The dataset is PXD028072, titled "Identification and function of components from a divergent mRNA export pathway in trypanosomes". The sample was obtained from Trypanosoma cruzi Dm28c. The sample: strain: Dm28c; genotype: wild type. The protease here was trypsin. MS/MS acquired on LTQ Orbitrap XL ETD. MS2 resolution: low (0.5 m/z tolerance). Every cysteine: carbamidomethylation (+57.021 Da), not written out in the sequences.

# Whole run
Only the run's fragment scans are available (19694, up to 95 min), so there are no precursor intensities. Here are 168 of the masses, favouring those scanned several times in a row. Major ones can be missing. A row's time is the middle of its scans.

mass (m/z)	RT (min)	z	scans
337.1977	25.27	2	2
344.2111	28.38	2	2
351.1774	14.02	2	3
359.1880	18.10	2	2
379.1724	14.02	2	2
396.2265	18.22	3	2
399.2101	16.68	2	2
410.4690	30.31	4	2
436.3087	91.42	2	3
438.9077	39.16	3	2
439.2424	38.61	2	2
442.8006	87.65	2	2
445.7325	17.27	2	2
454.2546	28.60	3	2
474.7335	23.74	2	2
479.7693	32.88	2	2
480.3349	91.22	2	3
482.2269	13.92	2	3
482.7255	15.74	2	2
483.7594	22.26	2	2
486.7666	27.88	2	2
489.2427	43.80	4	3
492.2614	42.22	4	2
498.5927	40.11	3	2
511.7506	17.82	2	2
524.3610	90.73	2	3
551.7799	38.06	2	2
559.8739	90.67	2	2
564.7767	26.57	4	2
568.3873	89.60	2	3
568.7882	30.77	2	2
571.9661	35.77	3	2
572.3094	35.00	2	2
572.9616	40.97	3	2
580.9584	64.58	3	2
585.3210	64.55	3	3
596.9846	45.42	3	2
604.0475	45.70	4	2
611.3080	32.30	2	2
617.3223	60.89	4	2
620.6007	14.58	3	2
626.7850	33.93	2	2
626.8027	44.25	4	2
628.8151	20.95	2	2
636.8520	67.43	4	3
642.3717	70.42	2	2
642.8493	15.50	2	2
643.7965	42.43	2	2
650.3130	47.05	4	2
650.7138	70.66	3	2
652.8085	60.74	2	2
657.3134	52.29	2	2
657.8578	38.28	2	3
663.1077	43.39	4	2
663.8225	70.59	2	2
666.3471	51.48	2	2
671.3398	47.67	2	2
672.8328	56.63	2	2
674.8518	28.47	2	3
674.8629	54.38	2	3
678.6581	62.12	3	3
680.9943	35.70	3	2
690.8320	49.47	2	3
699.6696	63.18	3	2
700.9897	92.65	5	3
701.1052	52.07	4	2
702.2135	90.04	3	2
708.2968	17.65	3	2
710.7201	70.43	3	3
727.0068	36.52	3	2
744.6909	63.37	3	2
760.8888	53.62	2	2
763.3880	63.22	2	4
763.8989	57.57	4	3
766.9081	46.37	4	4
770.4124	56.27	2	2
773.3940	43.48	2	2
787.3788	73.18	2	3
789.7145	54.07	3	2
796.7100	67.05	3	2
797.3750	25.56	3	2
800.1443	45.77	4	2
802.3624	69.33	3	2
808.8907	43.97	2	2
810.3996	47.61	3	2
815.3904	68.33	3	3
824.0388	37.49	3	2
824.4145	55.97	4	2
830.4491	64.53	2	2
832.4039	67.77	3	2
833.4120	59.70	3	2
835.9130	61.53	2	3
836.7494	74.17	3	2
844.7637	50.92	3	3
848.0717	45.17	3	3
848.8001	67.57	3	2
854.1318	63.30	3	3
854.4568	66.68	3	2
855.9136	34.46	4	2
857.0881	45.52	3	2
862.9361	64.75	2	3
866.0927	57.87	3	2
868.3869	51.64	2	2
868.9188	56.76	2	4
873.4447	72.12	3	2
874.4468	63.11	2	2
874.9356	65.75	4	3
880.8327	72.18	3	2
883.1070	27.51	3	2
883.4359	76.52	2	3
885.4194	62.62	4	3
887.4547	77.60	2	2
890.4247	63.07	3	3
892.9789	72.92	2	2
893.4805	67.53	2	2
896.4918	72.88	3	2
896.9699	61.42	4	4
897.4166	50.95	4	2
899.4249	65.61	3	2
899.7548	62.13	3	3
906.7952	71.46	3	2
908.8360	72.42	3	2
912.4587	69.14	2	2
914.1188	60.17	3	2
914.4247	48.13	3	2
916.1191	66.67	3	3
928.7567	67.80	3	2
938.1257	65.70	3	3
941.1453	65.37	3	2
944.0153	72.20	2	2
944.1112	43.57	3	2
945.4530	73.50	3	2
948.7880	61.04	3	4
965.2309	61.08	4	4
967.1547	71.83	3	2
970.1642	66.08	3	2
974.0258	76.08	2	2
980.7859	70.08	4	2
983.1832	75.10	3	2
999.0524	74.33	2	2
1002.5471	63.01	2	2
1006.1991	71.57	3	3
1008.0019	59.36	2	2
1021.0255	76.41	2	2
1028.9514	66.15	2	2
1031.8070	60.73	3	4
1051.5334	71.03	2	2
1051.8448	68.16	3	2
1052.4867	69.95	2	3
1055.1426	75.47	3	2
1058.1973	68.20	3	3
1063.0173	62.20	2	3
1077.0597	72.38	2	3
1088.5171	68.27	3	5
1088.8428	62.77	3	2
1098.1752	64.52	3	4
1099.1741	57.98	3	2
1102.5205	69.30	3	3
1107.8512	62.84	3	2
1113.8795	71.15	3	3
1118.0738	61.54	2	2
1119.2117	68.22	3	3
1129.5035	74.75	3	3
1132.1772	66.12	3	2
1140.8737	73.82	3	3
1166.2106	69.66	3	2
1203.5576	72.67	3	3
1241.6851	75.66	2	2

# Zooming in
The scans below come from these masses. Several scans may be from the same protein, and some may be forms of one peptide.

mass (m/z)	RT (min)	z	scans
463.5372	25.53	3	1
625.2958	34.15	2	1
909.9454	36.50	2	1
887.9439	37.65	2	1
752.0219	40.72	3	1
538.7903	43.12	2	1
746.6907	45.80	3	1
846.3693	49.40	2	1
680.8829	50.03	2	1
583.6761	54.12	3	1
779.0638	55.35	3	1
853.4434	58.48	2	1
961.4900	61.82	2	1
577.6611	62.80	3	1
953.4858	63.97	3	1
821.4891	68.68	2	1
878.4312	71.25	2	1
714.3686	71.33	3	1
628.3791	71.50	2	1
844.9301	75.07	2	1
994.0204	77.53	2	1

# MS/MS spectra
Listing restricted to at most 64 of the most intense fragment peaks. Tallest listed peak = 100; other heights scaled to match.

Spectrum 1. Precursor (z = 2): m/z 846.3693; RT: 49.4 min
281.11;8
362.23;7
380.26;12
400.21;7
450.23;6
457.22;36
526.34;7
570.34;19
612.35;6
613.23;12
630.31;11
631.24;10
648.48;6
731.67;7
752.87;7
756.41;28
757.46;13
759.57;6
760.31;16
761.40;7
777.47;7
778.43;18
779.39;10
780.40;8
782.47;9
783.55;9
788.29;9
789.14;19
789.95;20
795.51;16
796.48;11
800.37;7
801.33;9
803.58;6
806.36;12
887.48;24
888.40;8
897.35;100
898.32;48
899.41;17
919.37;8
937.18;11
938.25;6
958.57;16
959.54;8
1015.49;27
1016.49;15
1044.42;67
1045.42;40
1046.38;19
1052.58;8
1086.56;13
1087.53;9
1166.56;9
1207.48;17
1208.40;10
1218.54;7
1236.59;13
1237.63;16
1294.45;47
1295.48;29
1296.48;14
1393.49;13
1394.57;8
Assignment: NPSVSYFPNCGMYR (almost certain)
What each peak is:
897.35	y7
1044.42	y8
898.32	y7 isotope
1294.45	y10
1045.42	y8 isotope
457.22	a5
1295.48	y10 isotope
1207.48	y9
1393.49	y11
380.26	b4-H2O
630.31	b6-H2O
1208.40	y9 isotope
1166.56	b10
1394.57	y11 isotope
281.11	b3-H2O
526.34	y4
800.37	y6
777.47	b7-H2O

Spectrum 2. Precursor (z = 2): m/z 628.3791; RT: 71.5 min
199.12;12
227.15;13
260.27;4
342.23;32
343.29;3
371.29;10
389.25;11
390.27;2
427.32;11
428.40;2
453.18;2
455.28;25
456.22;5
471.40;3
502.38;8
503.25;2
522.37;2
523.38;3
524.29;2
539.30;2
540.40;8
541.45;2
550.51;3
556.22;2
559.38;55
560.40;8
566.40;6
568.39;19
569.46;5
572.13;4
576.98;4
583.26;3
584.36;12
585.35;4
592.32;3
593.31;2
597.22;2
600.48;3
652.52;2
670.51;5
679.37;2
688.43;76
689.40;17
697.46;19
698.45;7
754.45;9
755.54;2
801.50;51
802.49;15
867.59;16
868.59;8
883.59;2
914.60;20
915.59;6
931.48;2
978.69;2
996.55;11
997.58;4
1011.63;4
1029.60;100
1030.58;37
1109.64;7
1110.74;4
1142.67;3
Assignment: LIDLLEGLELK (almost certain)
What each peak is:
1029.60	y9
688.43	y6
559.38	y5
801.50	y7
1030.58	y9 isotope
342.23	b3
455.28	b4
914.60	y8
568.39	b5
697.46	b6
689.40	y6 isotope
867.59	b8
802.49	y7 isotope
227.15	b2
199.12	a2
389.25	y3
427.32	a4
996.55	b9
371.29	y3-H2O
754.45	b7
868.59	b8 isotope
502.38	y4
560.40	y5 isotope
540.40	a5
1109.64	b10
698.45	b6 isotope
915.59	y8 isotope
456.22	b4 isotope
670.51	y6-H2O
569.46	b5 isotope
1110.74	b10 isotope
260.27	y2
1011.63	y9-H2O
997.58	b9 isotope
1142.67	y10
550.51	b5-H2O
390.27	y3 isotope
679.37	b6-H2O
978.69	b9-H2O
755.54	b7 isotope
503.25	y4 isotope

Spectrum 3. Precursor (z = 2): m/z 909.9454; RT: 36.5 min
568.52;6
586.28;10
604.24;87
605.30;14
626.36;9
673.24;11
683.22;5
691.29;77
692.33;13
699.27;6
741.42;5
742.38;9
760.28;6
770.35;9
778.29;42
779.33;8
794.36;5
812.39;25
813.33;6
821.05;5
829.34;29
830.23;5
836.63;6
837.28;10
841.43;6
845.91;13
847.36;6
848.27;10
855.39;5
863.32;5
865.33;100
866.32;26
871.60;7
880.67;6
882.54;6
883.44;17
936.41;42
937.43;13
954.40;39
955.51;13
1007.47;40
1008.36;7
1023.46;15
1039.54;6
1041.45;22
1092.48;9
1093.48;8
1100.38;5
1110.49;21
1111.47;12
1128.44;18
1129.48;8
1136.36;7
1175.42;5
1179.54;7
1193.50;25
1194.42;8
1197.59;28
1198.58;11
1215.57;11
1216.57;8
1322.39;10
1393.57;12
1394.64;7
Assignment: AAAIVAEGEAASSSPSGTSR (almost certain)
What each peak is:
865.33	y9
604.24	y6
691.29	y7
936.41	y10
778.29	y8
1007.47	y11
954.40	b11
1197.59	b14-H2O
866.32	y9 isotope
812.39	b9
1193.50	y13
1041.45	b12
1110.49	b13-H2O
1128.44	b13
883.44	b10
1023.46	b12-H2O
605.30	y6 isotope
937.43	y10 isotope
955.51	b11 isotope
692.33	y7 isotope
1393.57	y15
1111.47	b13-H2O isotope
1198.58	b14-H2O isotope
1215.57	b14
673.24	y7-H2O
586.28	y6-H2O
848.27	y9-NH3
626.36	b7
1129.48	b13 isotope
1194.42	y13 isotope
1216.57	b14 isotope
779.33	y8 isotope
1008.36	y11 isotope
1136.36	y12
1394.64	y15 isotope
760.28	y8-H2O
847.36	y9-H2O
813.33	b9 isotope
855.39	a10
794.36	b9-H2O
683.22	b8
1175.42	y13-H2O

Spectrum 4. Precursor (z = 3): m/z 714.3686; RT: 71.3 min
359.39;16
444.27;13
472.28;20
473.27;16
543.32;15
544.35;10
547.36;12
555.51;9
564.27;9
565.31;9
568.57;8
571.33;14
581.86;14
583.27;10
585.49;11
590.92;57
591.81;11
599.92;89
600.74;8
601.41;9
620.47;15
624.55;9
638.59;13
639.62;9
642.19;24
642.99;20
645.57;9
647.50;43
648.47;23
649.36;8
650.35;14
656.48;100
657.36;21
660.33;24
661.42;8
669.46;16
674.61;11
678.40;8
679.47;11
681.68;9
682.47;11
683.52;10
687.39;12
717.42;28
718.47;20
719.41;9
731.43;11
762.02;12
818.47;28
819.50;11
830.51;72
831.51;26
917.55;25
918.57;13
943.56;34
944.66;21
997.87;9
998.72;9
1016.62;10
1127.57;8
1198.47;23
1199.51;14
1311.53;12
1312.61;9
Assignment: SEEHLDEWTAILPFVGAVK (highly likely)
What each peak is:
656.48	b11++
599.92	b10++
830.51	y8
590.92	b10-H2O++
647.50	b11-H2O++
943.56	y9
717.42	y7
831.51	y8 isotope
1198.47	b10
944.66	y9 isotope
472.28	y9++
473.27	y5
359.39	y7++
620.47	y6
1199.51	b10 isotope
1311.53	b11
1312.61	b11 isotope
564.27	b9++
1127.57	b9

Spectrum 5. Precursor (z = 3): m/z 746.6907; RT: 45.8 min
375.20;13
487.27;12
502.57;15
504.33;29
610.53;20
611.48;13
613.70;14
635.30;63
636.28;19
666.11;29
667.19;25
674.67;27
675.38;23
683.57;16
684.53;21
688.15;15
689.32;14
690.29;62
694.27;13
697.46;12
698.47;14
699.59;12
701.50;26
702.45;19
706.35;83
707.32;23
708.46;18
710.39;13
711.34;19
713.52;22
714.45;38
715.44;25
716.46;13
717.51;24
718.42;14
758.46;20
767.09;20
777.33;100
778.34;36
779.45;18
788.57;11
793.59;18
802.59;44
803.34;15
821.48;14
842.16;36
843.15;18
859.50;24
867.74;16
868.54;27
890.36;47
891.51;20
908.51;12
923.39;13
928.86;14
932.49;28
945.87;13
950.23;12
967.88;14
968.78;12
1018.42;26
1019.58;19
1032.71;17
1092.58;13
Assignment: AHQLAGNEEAAQQLAAMEAER (almost certain)
What each peak is:
777.33	y7
706.35	y6
635.30	y5
890.36	y8
802.59	b16++
778.34	y7 isotope
504.33	y4
932.49	b18++ or b9-H2O
1018.42	y9
707.32	y6 isotope
767.09	b15++
891.51	y8 isotope
636.28	y5 isotope
1019.58	y9 isotope
1032.71	b20++
821.48	b8
967.88	b19++
375.20	y3
1092.58	b11

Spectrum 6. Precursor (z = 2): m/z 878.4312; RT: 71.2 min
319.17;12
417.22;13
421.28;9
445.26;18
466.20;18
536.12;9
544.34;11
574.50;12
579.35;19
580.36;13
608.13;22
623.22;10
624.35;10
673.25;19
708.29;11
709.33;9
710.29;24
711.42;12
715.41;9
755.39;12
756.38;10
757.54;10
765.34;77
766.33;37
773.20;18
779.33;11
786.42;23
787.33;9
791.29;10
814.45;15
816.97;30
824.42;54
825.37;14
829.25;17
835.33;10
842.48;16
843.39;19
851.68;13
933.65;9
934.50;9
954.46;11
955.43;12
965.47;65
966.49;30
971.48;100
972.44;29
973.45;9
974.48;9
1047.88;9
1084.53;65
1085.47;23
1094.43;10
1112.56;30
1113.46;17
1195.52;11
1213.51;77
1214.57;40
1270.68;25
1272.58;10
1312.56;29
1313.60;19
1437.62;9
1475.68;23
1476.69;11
Assignment: ELDQGTFSLGELFSGR (almost certain)
What each peak is:
765.34	y7
1213.51	y11
965.47	y9
1214.57	y11 isotope
766.33	y7 isotope
966.49	y9 isotope
1112.56	y10
1270.68	y12
579.35	y5
466.20	y4
1113.46	y10 isotope
319.17	y3
708.29	y6
757.54	y14++
1272.58	b12-H2O
791.29	b7
1437.62	b13

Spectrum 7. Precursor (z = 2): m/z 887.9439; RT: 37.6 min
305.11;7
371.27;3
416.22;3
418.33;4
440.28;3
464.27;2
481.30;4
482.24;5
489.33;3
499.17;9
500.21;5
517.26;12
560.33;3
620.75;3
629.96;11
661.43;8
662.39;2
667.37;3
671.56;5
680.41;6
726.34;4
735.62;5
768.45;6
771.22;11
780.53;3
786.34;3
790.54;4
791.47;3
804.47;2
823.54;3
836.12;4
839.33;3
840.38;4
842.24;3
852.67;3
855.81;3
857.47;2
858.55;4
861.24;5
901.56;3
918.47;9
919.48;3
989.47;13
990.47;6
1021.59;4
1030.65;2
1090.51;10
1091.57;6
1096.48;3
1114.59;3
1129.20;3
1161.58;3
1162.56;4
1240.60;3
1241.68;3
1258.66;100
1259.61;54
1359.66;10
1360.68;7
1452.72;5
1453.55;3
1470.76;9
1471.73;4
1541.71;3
Assignment: TDAQTPATAQETAAIASK (almost certain)
What each peak is:
1258.66	y13
1259.61	y13 isotope
989.47	y10
517.26	b5
629.96	y13++
1090.51	y11
1359.66	y14
918.47	y9
499.17	b5-H2O
1470.76	b15 or y15-NH3
661.43	y7
1360.68	y14 isotope
305.11	y3
680.41	y14++
768.45	b8-H2O
1091.57	y11 isotope
990.47	y10 isotope
1452.72	b15-H2O
840.38	b9-NH3
418.33	y4
790.54	y8
1241.68	y13-NH3
489.33	y5
1161.58	y12
1240.60	y13-H2O
1114.59	b11
839.33	b9-H2O
667.37	b7-H2O
416.22	b4
560.33	y6
919.48	y9 isotope
1453.55	b15-H2O isotope
786.34	b8
1096.48	b11-H2O
791.47	y8 isotope
857.47	b9
662.39	y7 isotope

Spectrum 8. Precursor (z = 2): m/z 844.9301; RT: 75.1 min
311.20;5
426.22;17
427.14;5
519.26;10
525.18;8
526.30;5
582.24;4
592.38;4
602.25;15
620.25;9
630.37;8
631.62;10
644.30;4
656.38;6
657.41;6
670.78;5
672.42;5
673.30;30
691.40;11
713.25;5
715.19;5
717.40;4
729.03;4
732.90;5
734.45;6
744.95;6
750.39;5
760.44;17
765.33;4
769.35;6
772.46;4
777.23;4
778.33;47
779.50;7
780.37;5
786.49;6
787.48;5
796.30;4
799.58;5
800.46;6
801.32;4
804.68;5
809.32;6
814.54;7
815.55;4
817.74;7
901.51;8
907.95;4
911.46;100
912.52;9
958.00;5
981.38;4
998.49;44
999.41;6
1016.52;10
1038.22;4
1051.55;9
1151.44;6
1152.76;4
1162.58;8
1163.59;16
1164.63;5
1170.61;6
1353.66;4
Assignment: [Gln->pyro-Glu]-QLFFTASPPSPLESGK (almost certain)
What each peak is:
911.46	y9
778.33	b7
998.49	y10
673.30	b6-H2O
760.44	b7-H2O
602.25	b5-H2O
691.40	b6
519.26	b4
620.25	b5
912.52	y9 isotope
1051.55	y11-H2O
630.37	y6
814.54	y8
779.50	b7 isotope
999.41	y10 isotope
1170.61	y12
750.39	a7
732.90	y14++
717.40	y7
592.38	a5
815.55	y8 isotope

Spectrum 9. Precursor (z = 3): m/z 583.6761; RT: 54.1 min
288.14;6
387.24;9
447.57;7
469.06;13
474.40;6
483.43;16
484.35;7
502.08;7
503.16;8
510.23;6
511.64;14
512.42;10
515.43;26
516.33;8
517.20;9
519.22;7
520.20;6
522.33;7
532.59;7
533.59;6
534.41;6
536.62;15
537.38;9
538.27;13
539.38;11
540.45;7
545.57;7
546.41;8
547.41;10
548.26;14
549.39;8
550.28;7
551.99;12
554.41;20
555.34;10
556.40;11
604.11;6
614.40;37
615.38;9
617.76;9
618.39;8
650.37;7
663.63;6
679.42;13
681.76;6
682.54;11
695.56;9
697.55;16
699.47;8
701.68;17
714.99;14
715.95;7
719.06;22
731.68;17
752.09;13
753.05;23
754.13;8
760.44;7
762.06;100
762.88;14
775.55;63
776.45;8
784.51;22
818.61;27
Assignment: AQLNRPDVAGIVQVLR (almost certain)
What each peak is:
775.55	y14++
614.40	y5
515.43	y4
719.06	y13++
784.51	y7
731.68	b14++
483.43	b9++
387.24	y3
617.76	b12++
615.38	y5 isotope
516.33	y4 isotope
288.14	y2

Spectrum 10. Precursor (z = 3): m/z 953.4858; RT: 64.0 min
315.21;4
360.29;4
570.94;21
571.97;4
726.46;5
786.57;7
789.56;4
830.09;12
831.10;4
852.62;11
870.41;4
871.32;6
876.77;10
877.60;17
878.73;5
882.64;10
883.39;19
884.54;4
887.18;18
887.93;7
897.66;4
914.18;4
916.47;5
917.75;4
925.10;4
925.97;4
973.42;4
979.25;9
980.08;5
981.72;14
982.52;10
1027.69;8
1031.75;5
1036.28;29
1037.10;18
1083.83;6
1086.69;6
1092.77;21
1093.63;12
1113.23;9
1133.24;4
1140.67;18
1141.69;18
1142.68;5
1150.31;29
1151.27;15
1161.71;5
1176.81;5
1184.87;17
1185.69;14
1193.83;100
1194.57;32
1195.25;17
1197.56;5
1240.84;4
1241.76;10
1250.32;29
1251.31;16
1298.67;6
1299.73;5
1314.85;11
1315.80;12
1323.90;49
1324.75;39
Assignment: LVFLSDLNALNSGTDGTPTSEDTLLHK (almost certain)
What each peak is:
1193.83	y23++
1323.90	y25++
1036.28	y20++
1150.31	y22++
1250.32	y24++
570.94	y10++
1092.77	y21++
887.18	y17++
1140.67	y10
830.09	y16++
1314.85	y25-H2O++
1241.76	y11
979.25	y19++
786.57	y15++
1298.67	y12
1086.69	b10
1299.73	y12 isotope
726.46	y6
360.29	b3
973.42	b9

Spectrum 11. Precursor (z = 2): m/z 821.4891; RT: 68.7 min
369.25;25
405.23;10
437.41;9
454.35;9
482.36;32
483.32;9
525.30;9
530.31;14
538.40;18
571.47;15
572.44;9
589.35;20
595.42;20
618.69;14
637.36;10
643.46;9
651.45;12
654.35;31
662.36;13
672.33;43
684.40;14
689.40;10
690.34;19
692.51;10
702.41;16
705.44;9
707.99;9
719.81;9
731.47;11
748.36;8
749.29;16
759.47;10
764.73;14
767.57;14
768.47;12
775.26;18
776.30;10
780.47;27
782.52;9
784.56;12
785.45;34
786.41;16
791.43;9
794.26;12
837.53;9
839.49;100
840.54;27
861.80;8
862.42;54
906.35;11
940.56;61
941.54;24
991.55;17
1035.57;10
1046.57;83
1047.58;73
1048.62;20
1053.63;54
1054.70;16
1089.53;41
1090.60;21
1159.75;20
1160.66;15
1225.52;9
Assignment: TLQFVLTPVLLQNR (highly likely)
What each peak is:
839.49	y7
940.56	y8
1053.63	y9
785.45	b7-H2O
840.54	y7 isotope
941.54	y8 isotope
589.35	b5
1054.70	y9 isotope
702.41	b6
571.47	b5-H2O
684.40	b6-H2O
530.31	y4
643.46	y5

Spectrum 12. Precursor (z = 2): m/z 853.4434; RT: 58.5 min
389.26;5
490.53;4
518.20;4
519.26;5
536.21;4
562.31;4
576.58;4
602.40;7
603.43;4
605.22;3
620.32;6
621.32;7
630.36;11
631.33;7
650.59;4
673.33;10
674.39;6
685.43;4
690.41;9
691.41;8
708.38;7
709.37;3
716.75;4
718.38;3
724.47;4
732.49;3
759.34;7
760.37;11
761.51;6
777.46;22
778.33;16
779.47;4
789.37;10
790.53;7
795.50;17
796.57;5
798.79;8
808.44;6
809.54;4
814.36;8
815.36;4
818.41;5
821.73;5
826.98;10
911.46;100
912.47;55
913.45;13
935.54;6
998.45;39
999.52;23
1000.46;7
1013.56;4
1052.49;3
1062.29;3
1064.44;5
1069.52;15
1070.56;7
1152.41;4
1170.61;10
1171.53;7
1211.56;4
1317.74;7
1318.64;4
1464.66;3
Against scan 8, the neutral mass is about 17.03 Da heavier. Shared peaks include that scan's y6, y8, y9, y10 and y12. Shifted by that mass: that scan's b4 to 536.21, b6 to 708.38, b7 to 795.50.
Assignment: QLFFTASPPSPLESGK (almost certain)
What each peak is:
911.46	y9
912.47	y9 isotope
998.45	y10
999.52	y10 isotope
777.46	b7-H2O
795.50	b7
1069.52	y11
630.36	y6
1170.61	y12
789.37	y15++
690.41	b6-H2O
814.36	y8
1171.53	y12 isotope
1317.74	y13
1070.56	y11 isotope
708.38	b6
620.32	b5-NH3
796.57	b7 isotope
389.26	b3
519.26	b4-NH3
1318.64	y13 isotope
815.36	y8 isotope
518.20	b4-H2O
536.21	b4
709.37	b6 isotope
1464.66	y14
1052.49	y11-NH3

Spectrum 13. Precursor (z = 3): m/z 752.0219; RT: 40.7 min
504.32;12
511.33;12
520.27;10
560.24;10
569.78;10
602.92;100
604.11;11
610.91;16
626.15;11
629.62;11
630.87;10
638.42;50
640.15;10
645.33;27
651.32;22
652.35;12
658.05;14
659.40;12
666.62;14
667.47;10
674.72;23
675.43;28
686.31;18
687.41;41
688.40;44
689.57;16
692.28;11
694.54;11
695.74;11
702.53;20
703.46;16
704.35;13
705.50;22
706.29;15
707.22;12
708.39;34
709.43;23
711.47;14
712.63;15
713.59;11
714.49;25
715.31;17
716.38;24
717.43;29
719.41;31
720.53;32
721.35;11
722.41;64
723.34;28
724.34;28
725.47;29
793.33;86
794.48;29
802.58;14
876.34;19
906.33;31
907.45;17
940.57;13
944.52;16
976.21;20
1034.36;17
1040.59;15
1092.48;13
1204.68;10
Relative to scan 5, the neutral mass is about 15.99 Da heavier. Shared peaks include that scan's b11, b16++ and y4. Moved by the same mass, divided by the ion's charge: that scan's b19++ to 976.21, b20++ to 1040.59, y5 to 651.32, y6 to 722.41, y7 to 793.33.
Assignment: AHQLAGNEEAAQQLAAM[Oxidation]EAER (almost certain)
What each peak is:
793.33	y7
722.41	y6
906.33	y8
717.43	y13++
794.48	y7 isotope
723.34	y6 isotope
651.32	y5
976.21	b19++
907.45	y8 isotope
1034.36	y9
610.91	b12++
1040.59	b20++
802.58	b16++
1092.48	b11
940.57	b18++
652.35	y5 isotope
511.33	b10++
504.32	y4
692.28	b7

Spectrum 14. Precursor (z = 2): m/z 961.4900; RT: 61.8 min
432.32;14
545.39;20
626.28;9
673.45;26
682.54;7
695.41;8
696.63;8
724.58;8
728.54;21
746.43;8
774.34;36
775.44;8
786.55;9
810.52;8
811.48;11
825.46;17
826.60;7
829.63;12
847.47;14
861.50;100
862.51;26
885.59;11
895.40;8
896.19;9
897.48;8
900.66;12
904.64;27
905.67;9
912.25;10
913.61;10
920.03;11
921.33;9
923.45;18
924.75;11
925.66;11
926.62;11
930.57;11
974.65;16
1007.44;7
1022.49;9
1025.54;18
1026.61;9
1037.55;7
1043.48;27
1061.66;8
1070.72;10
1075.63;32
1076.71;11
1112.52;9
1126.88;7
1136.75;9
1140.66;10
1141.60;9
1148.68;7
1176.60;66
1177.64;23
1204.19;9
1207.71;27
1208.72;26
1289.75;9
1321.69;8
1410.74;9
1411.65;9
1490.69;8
Assignment: DLTDSTITTLSTQIQER (almost certain)
What each peak is:
861.50	y7
1176.60	y10
774.34	y6
1075.63	y9
673.45	y5
862.51	y7 isotope
1177.64	y10 isotope
545.39	y4
974.65	y8
847.47	b8
432.32	y3
930.57	b9-H2O
1076.71	y9 isotope
1289.75	y11
746.43	b7
1490.69	b14
775.44	y6 isotope
1061.66	b10
1148.68	b11

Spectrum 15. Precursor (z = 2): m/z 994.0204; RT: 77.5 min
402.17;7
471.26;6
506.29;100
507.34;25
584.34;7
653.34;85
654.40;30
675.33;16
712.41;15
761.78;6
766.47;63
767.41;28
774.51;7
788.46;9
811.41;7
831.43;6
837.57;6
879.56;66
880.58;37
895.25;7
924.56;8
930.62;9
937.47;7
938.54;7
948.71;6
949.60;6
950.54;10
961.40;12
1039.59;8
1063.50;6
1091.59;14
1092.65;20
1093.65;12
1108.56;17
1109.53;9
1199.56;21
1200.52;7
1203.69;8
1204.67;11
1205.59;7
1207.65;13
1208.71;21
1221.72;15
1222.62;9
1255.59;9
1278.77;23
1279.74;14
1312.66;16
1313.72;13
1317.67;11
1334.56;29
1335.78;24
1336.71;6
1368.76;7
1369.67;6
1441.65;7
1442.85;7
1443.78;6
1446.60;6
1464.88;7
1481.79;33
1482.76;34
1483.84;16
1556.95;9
Assignment: FLGLDYADNVILFPAYR (almost certain)
What each peak is:
506.29	y4
653.34	y5
879.56	y7
766.47	y6
880.58	y7 isotope
1482.76	b13 isotope
1481.79	b13
654.40	y5 isotope
767.41	y6 isotope
507.34	y4 isotope
1278.77	y11
1092.65	y9
1108.56	b10
1221.72	b11
712.41	y12-H2O++
1279.74	y11 isotope
1091.59	b10-NH3
1207.65	y10
1093.65	y9 isotope
1204.67	b11-NH3
1317.67	b12-NH3
1556.95	y13
1222.62	b11 isotope
1109.53	b10 isotope
1203.69	b11-H2O
1205.59	b11-NH3 isotope
1464.88	b13-NH3
1441.65	y12
1442.85	y12 isotope

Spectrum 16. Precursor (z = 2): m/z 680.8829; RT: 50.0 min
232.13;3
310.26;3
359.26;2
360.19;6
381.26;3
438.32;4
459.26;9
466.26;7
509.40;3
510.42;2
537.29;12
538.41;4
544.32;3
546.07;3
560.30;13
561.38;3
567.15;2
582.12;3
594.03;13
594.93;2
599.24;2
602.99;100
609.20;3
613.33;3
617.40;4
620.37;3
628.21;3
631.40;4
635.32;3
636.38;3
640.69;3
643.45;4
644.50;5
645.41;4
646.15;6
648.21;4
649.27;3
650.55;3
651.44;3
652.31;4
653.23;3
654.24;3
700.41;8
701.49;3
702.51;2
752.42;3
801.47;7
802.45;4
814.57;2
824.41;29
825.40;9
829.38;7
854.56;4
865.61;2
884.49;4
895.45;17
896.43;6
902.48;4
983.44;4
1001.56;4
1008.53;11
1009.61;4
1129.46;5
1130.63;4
Assignment: GVPVLAYTTVQGR (almost certain)
What each peak is:
602.99	y11++
824.41	y7
895.45	y8
594.03	y11-H2O++
560.30	y5
537.29	b6
1008.53	y9
825.40	y7 isotope
459.26	y4
700.41	b7
466.26	b5
801.47	b8
896.43	y8 isotope
360.19	y3
983.44	b10-H2O
538.41	b6 isotope
1009.61	y9 isotope
884.49	b9-H2O
902.48	b9
802.45	b8 isotope
438.32	a5
652.31	y12++
1001.56	b10
561.38	y5 isotope
701.49	b7 isotope
232.13	y2

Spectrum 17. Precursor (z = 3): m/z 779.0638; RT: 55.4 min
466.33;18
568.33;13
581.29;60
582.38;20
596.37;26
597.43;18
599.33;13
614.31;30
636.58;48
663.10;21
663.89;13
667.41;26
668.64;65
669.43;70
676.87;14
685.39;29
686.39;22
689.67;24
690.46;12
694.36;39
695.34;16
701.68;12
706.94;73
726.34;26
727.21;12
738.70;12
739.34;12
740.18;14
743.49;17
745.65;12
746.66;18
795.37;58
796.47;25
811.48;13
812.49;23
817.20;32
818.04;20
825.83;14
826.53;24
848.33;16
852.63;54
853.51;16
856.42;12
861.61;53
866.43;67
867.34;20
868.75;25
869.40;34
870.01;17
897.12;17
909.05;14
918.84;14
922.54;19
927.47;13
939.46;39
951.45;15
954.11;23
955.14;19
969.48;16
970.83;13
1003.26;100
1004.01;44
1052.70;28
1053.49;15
Assignment: VSVNTIAPASEDVSVATIDYQR (highly likely)
What each peak is:
866.43	y7
581.29	y4
795.37	y6
861.61	y16++
694.36	y5
614.31	b6
685.39	b7
667.41	b7-H2O
596.37	b6-H2O
796.47	y6 isotope
867.34	y7 isotope
582.38	y4 isotope
922.54	b10-H2O
466.33	y3
695.34	y5 isotope
825.83	y15++

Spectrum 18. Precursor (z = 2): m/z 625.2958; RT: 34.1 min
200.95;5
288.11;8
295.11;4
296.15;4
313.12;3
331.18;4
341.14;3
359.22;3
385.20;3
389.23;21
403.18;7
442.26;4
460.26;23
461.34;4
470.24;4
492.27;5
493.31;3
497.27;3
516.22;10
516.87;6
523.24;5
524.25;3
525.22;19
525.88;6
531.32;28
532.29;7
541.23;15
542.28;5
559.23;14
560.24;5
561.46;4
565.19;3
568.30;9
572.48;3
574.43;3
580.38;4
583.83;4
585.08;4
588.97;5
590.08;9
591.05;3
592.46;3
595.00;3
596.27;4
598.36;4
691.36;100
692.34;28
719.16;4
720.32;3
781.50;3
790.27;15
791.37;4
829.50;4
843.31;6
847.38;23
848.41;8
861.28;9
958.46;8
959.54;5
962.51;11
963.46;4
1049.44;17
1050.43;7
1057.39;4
Assignment: AESDGVCAATIR (almost certain)
What each peak is:
691.36	y6
692.34	y6 isotope
531.32	y5
460.26	y4
847.38	y8
389.23	y3
525.22	y10++
1049.44	y10
790.27	b8
541.23	b6-H2O
559.23	b6
962.51	y9
516.22	y10-H2O++
590.08	y11++
861.28	b9
288.11	b3 or y2
848.41	y8 isotope
403.18	b4
532.29	y5 isotope
1050.43	y10 isotope
843.31	b9-H2O
542.28	b6-H2O isotope
560.24	b6 isotope
829.50	y8-H2O
461.34	y4 isotope
719.16	b7
791.37	b8 isotope
1057.39	b11-H2O
963.46	y9 isotope
385.20	b4-H2O

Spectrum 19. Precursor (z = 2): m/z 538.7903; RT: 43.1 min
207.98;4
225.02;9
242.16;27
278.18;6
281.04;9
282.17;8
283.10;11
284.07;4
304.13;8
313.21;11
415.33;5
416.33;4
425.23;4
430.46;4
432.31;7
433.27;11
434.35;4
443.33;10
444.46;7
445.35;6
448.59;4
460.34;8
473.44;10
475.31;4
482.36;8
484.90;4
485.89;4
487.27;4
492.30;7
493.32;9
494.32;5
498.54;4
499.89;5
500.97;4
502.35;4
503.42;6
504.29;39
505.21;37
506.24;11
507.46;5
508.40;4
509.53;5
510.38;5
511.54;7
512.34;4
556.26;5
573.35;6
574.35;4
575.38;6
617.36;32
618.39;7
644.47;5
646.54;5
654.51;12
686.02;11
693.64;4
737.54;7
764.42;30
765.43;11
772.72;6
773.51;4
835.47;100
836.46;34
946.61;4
Assignment: LQAFIAEER (almost certain)
What each peak is:
835.47	y7
504.29	y4
836.46	y7 isotope
617.36	y5
764.42	y6
242.16	b2
313.21	b3
765.43	y6 isotope
433.27	y3
473.44	y8-H2O++
443.33	b4-NH3
225.02	b2-NH3
304.13	y2
460.34	b4
618.39	y5 isotope
432.31	a4
573.35	b5
644.47	b6
556.26	b5-NH3
487.27	y4-NH3
434.35	y3 isotope

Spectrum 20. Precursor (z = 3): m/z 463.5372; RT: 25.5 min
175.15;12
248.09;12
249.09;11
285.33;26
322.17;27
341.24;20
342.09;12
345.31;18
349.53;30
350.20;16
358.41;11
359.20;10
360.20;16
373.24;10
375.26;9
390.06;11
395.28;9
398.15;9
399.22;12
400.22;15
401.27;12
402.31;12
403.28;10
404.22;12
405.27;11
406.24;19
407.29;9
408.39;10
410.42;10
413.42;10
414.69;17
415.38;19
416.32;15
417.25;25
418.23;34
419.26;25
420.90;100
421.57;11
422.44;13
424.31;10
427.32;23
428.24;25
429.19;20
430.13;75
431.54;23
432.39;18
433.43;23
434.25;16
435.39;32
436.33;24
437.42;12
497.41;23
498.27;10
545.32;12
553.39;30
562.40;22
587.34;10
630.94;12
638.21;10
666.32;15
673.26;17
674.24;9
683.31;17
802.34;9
Assignment: GAHEYDEQHFR (almost certain)
What each peak is:
420.90	y9+++
553.39	y8-H2O++
322.17	y2
562.40	y8++
673.26	b6
666.32	y10++
630.94	y9++
175.15	y1
248.09	b3-H2O
587.34	y4
395.28	b4
802.34	b7
674.24	b6 isotope

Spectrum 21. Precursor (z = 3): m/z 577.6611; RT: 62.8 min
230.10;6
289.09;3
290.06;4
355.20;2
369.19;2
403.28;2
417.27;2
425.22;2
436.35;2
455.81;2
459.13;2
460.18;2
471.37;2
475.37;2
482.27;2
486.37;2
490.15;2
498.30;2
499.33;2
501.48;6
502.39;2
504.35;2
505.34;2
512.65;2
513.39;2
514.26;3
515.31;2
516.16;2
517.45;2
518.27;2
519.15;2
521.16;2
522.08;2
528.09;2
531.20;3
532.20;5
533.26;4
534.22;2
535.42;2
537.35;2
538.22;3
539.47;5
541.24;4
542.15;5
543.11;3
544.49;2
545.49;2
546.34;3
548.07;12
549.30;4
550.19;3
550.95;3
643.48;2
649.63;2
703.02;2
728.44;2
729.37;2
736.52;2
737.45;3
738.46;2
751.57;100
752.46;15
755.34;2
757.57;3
Assignment: TQPLVDPLLHVLEEK (highly likely)
What each peak is:
751.57	y13++ or b7
230.10	b2
703.02	y12++

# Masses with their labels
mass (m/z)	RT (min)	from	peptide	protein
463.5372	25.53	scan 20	GAHEYDEQHFR	Uncharacterized protein (V5B9S2)
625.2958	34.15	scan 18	AESDGVCAATIR	Uncharacterized protein (V5BKV3)
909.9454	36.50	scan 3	AAAIVAEGEAASSSPSGTSR	Uncharacterized protein (V5B9S2)
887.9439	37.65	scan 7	TDAQTPATAQETAAIASK	Uncharacterized protein (V5BKV3)
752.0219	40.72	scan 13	AHQLAGNEEAAQQLAAM[Oxidation]EAER	Uncharacterized protein (V5B9S2)
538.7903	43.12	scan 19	LQAFIAEER	Uncharacterized protein (V5B9S2)
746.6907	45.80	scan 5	AHQLAGNEEAAQQLAAMEAER	Uncharacterized protein (V5B9S2)
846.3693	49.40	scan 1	NPSVSYFPNCGMYR	Endoplasmic reticulum oxidoreductin (V5BI75)
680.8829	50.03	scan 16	GVPVLAYTTVQGR	Proteasome regulatory non-ATPase subunit 8 (V5C1Q5)
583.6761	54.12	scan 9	AQLNRPDVAGIVQVLR	Dynein heavy chain (V5BNR1)
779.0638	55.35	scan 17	VSVNTIAPASEDVSVATIDYQR	Uncharacterized protein (V5BKV3)
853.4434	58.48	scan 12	QLFFTASPPSPLESGK	Uncharacterized protein (V5BKV3)
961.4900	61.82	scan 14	DLTDSTITTLSTQIQER	Proteasome regulatory non-ATPase subunit 8 (V5C1Q5)
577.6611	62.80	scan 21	TQPLVDPLLHVLEEK	Uncharacterized protein (V5B9S2)
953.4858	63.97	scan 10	LVFLSDLNALNSGTDGTPTSEDTLLHK	Endoplasmic reticulum oxidoreductin (V5BI75)
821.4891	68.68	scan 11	TLQFVLTPVLLQNR	Dynein heavy chain (V5BNR1)
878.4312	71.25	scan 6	ELDQGTFSLGELFSGR	Dynein heavy chain (V5BNR1)
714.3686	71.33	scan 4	SEEHLDEWTAILPFVGAVK	Uncharacterized protein (V5BKV3)
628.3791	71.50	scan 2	LIDLLEGLELK	Uncharacterized protein (V5BKV3)
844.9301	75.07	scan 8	[Gln->pyro-Glu]-QLFFTASPPSPLESGK	Uncharacterized protein (V5BKV3)
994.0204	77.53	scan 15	FLGLDYADNVILFPAYR	Uncharacterized protein (V5B9S2)

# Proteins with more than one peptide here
- Scans 1 and 10: 2 peptides of Endoplasmic reticulum oxidoreductin (TCDM_03896, V5BI75). These scans cover residues 257-270 and 298-324 of its 442 residues.
- Scans 2, 4, 7, 8, 12, 17 and 18: 6 peptides of Uncharacterized protein (TCDM_02804, V5BKV3). These scans cover residues 45-78, 133-143, 146-167 and 299-329 of its 364 residues.
- Scans 3, 5, 13, 15, 19, 20 and 21: 6 peptides of Uncharacterized protein (TCDM_07553, V5B9S2). These scans cover residues 33-49, 93-101, 116-135, 147-157, 247-261 and 279-299 of its 344 residues.
- Scans 6, 9 and 11: 3 peptides of Dynein heavy chain (TCDM_05201, V5BNR1). These scans cover residues 155-168, 274-289 and 515-530 of its 4674 residues.
- Scans 14 and 16: 2 peptides of Proteasome regulatory non-ATPase subunit 8 (TCDM_00473, V5C1Q5). These scans cover residues 182-194 and 225-241 of its 370 residues.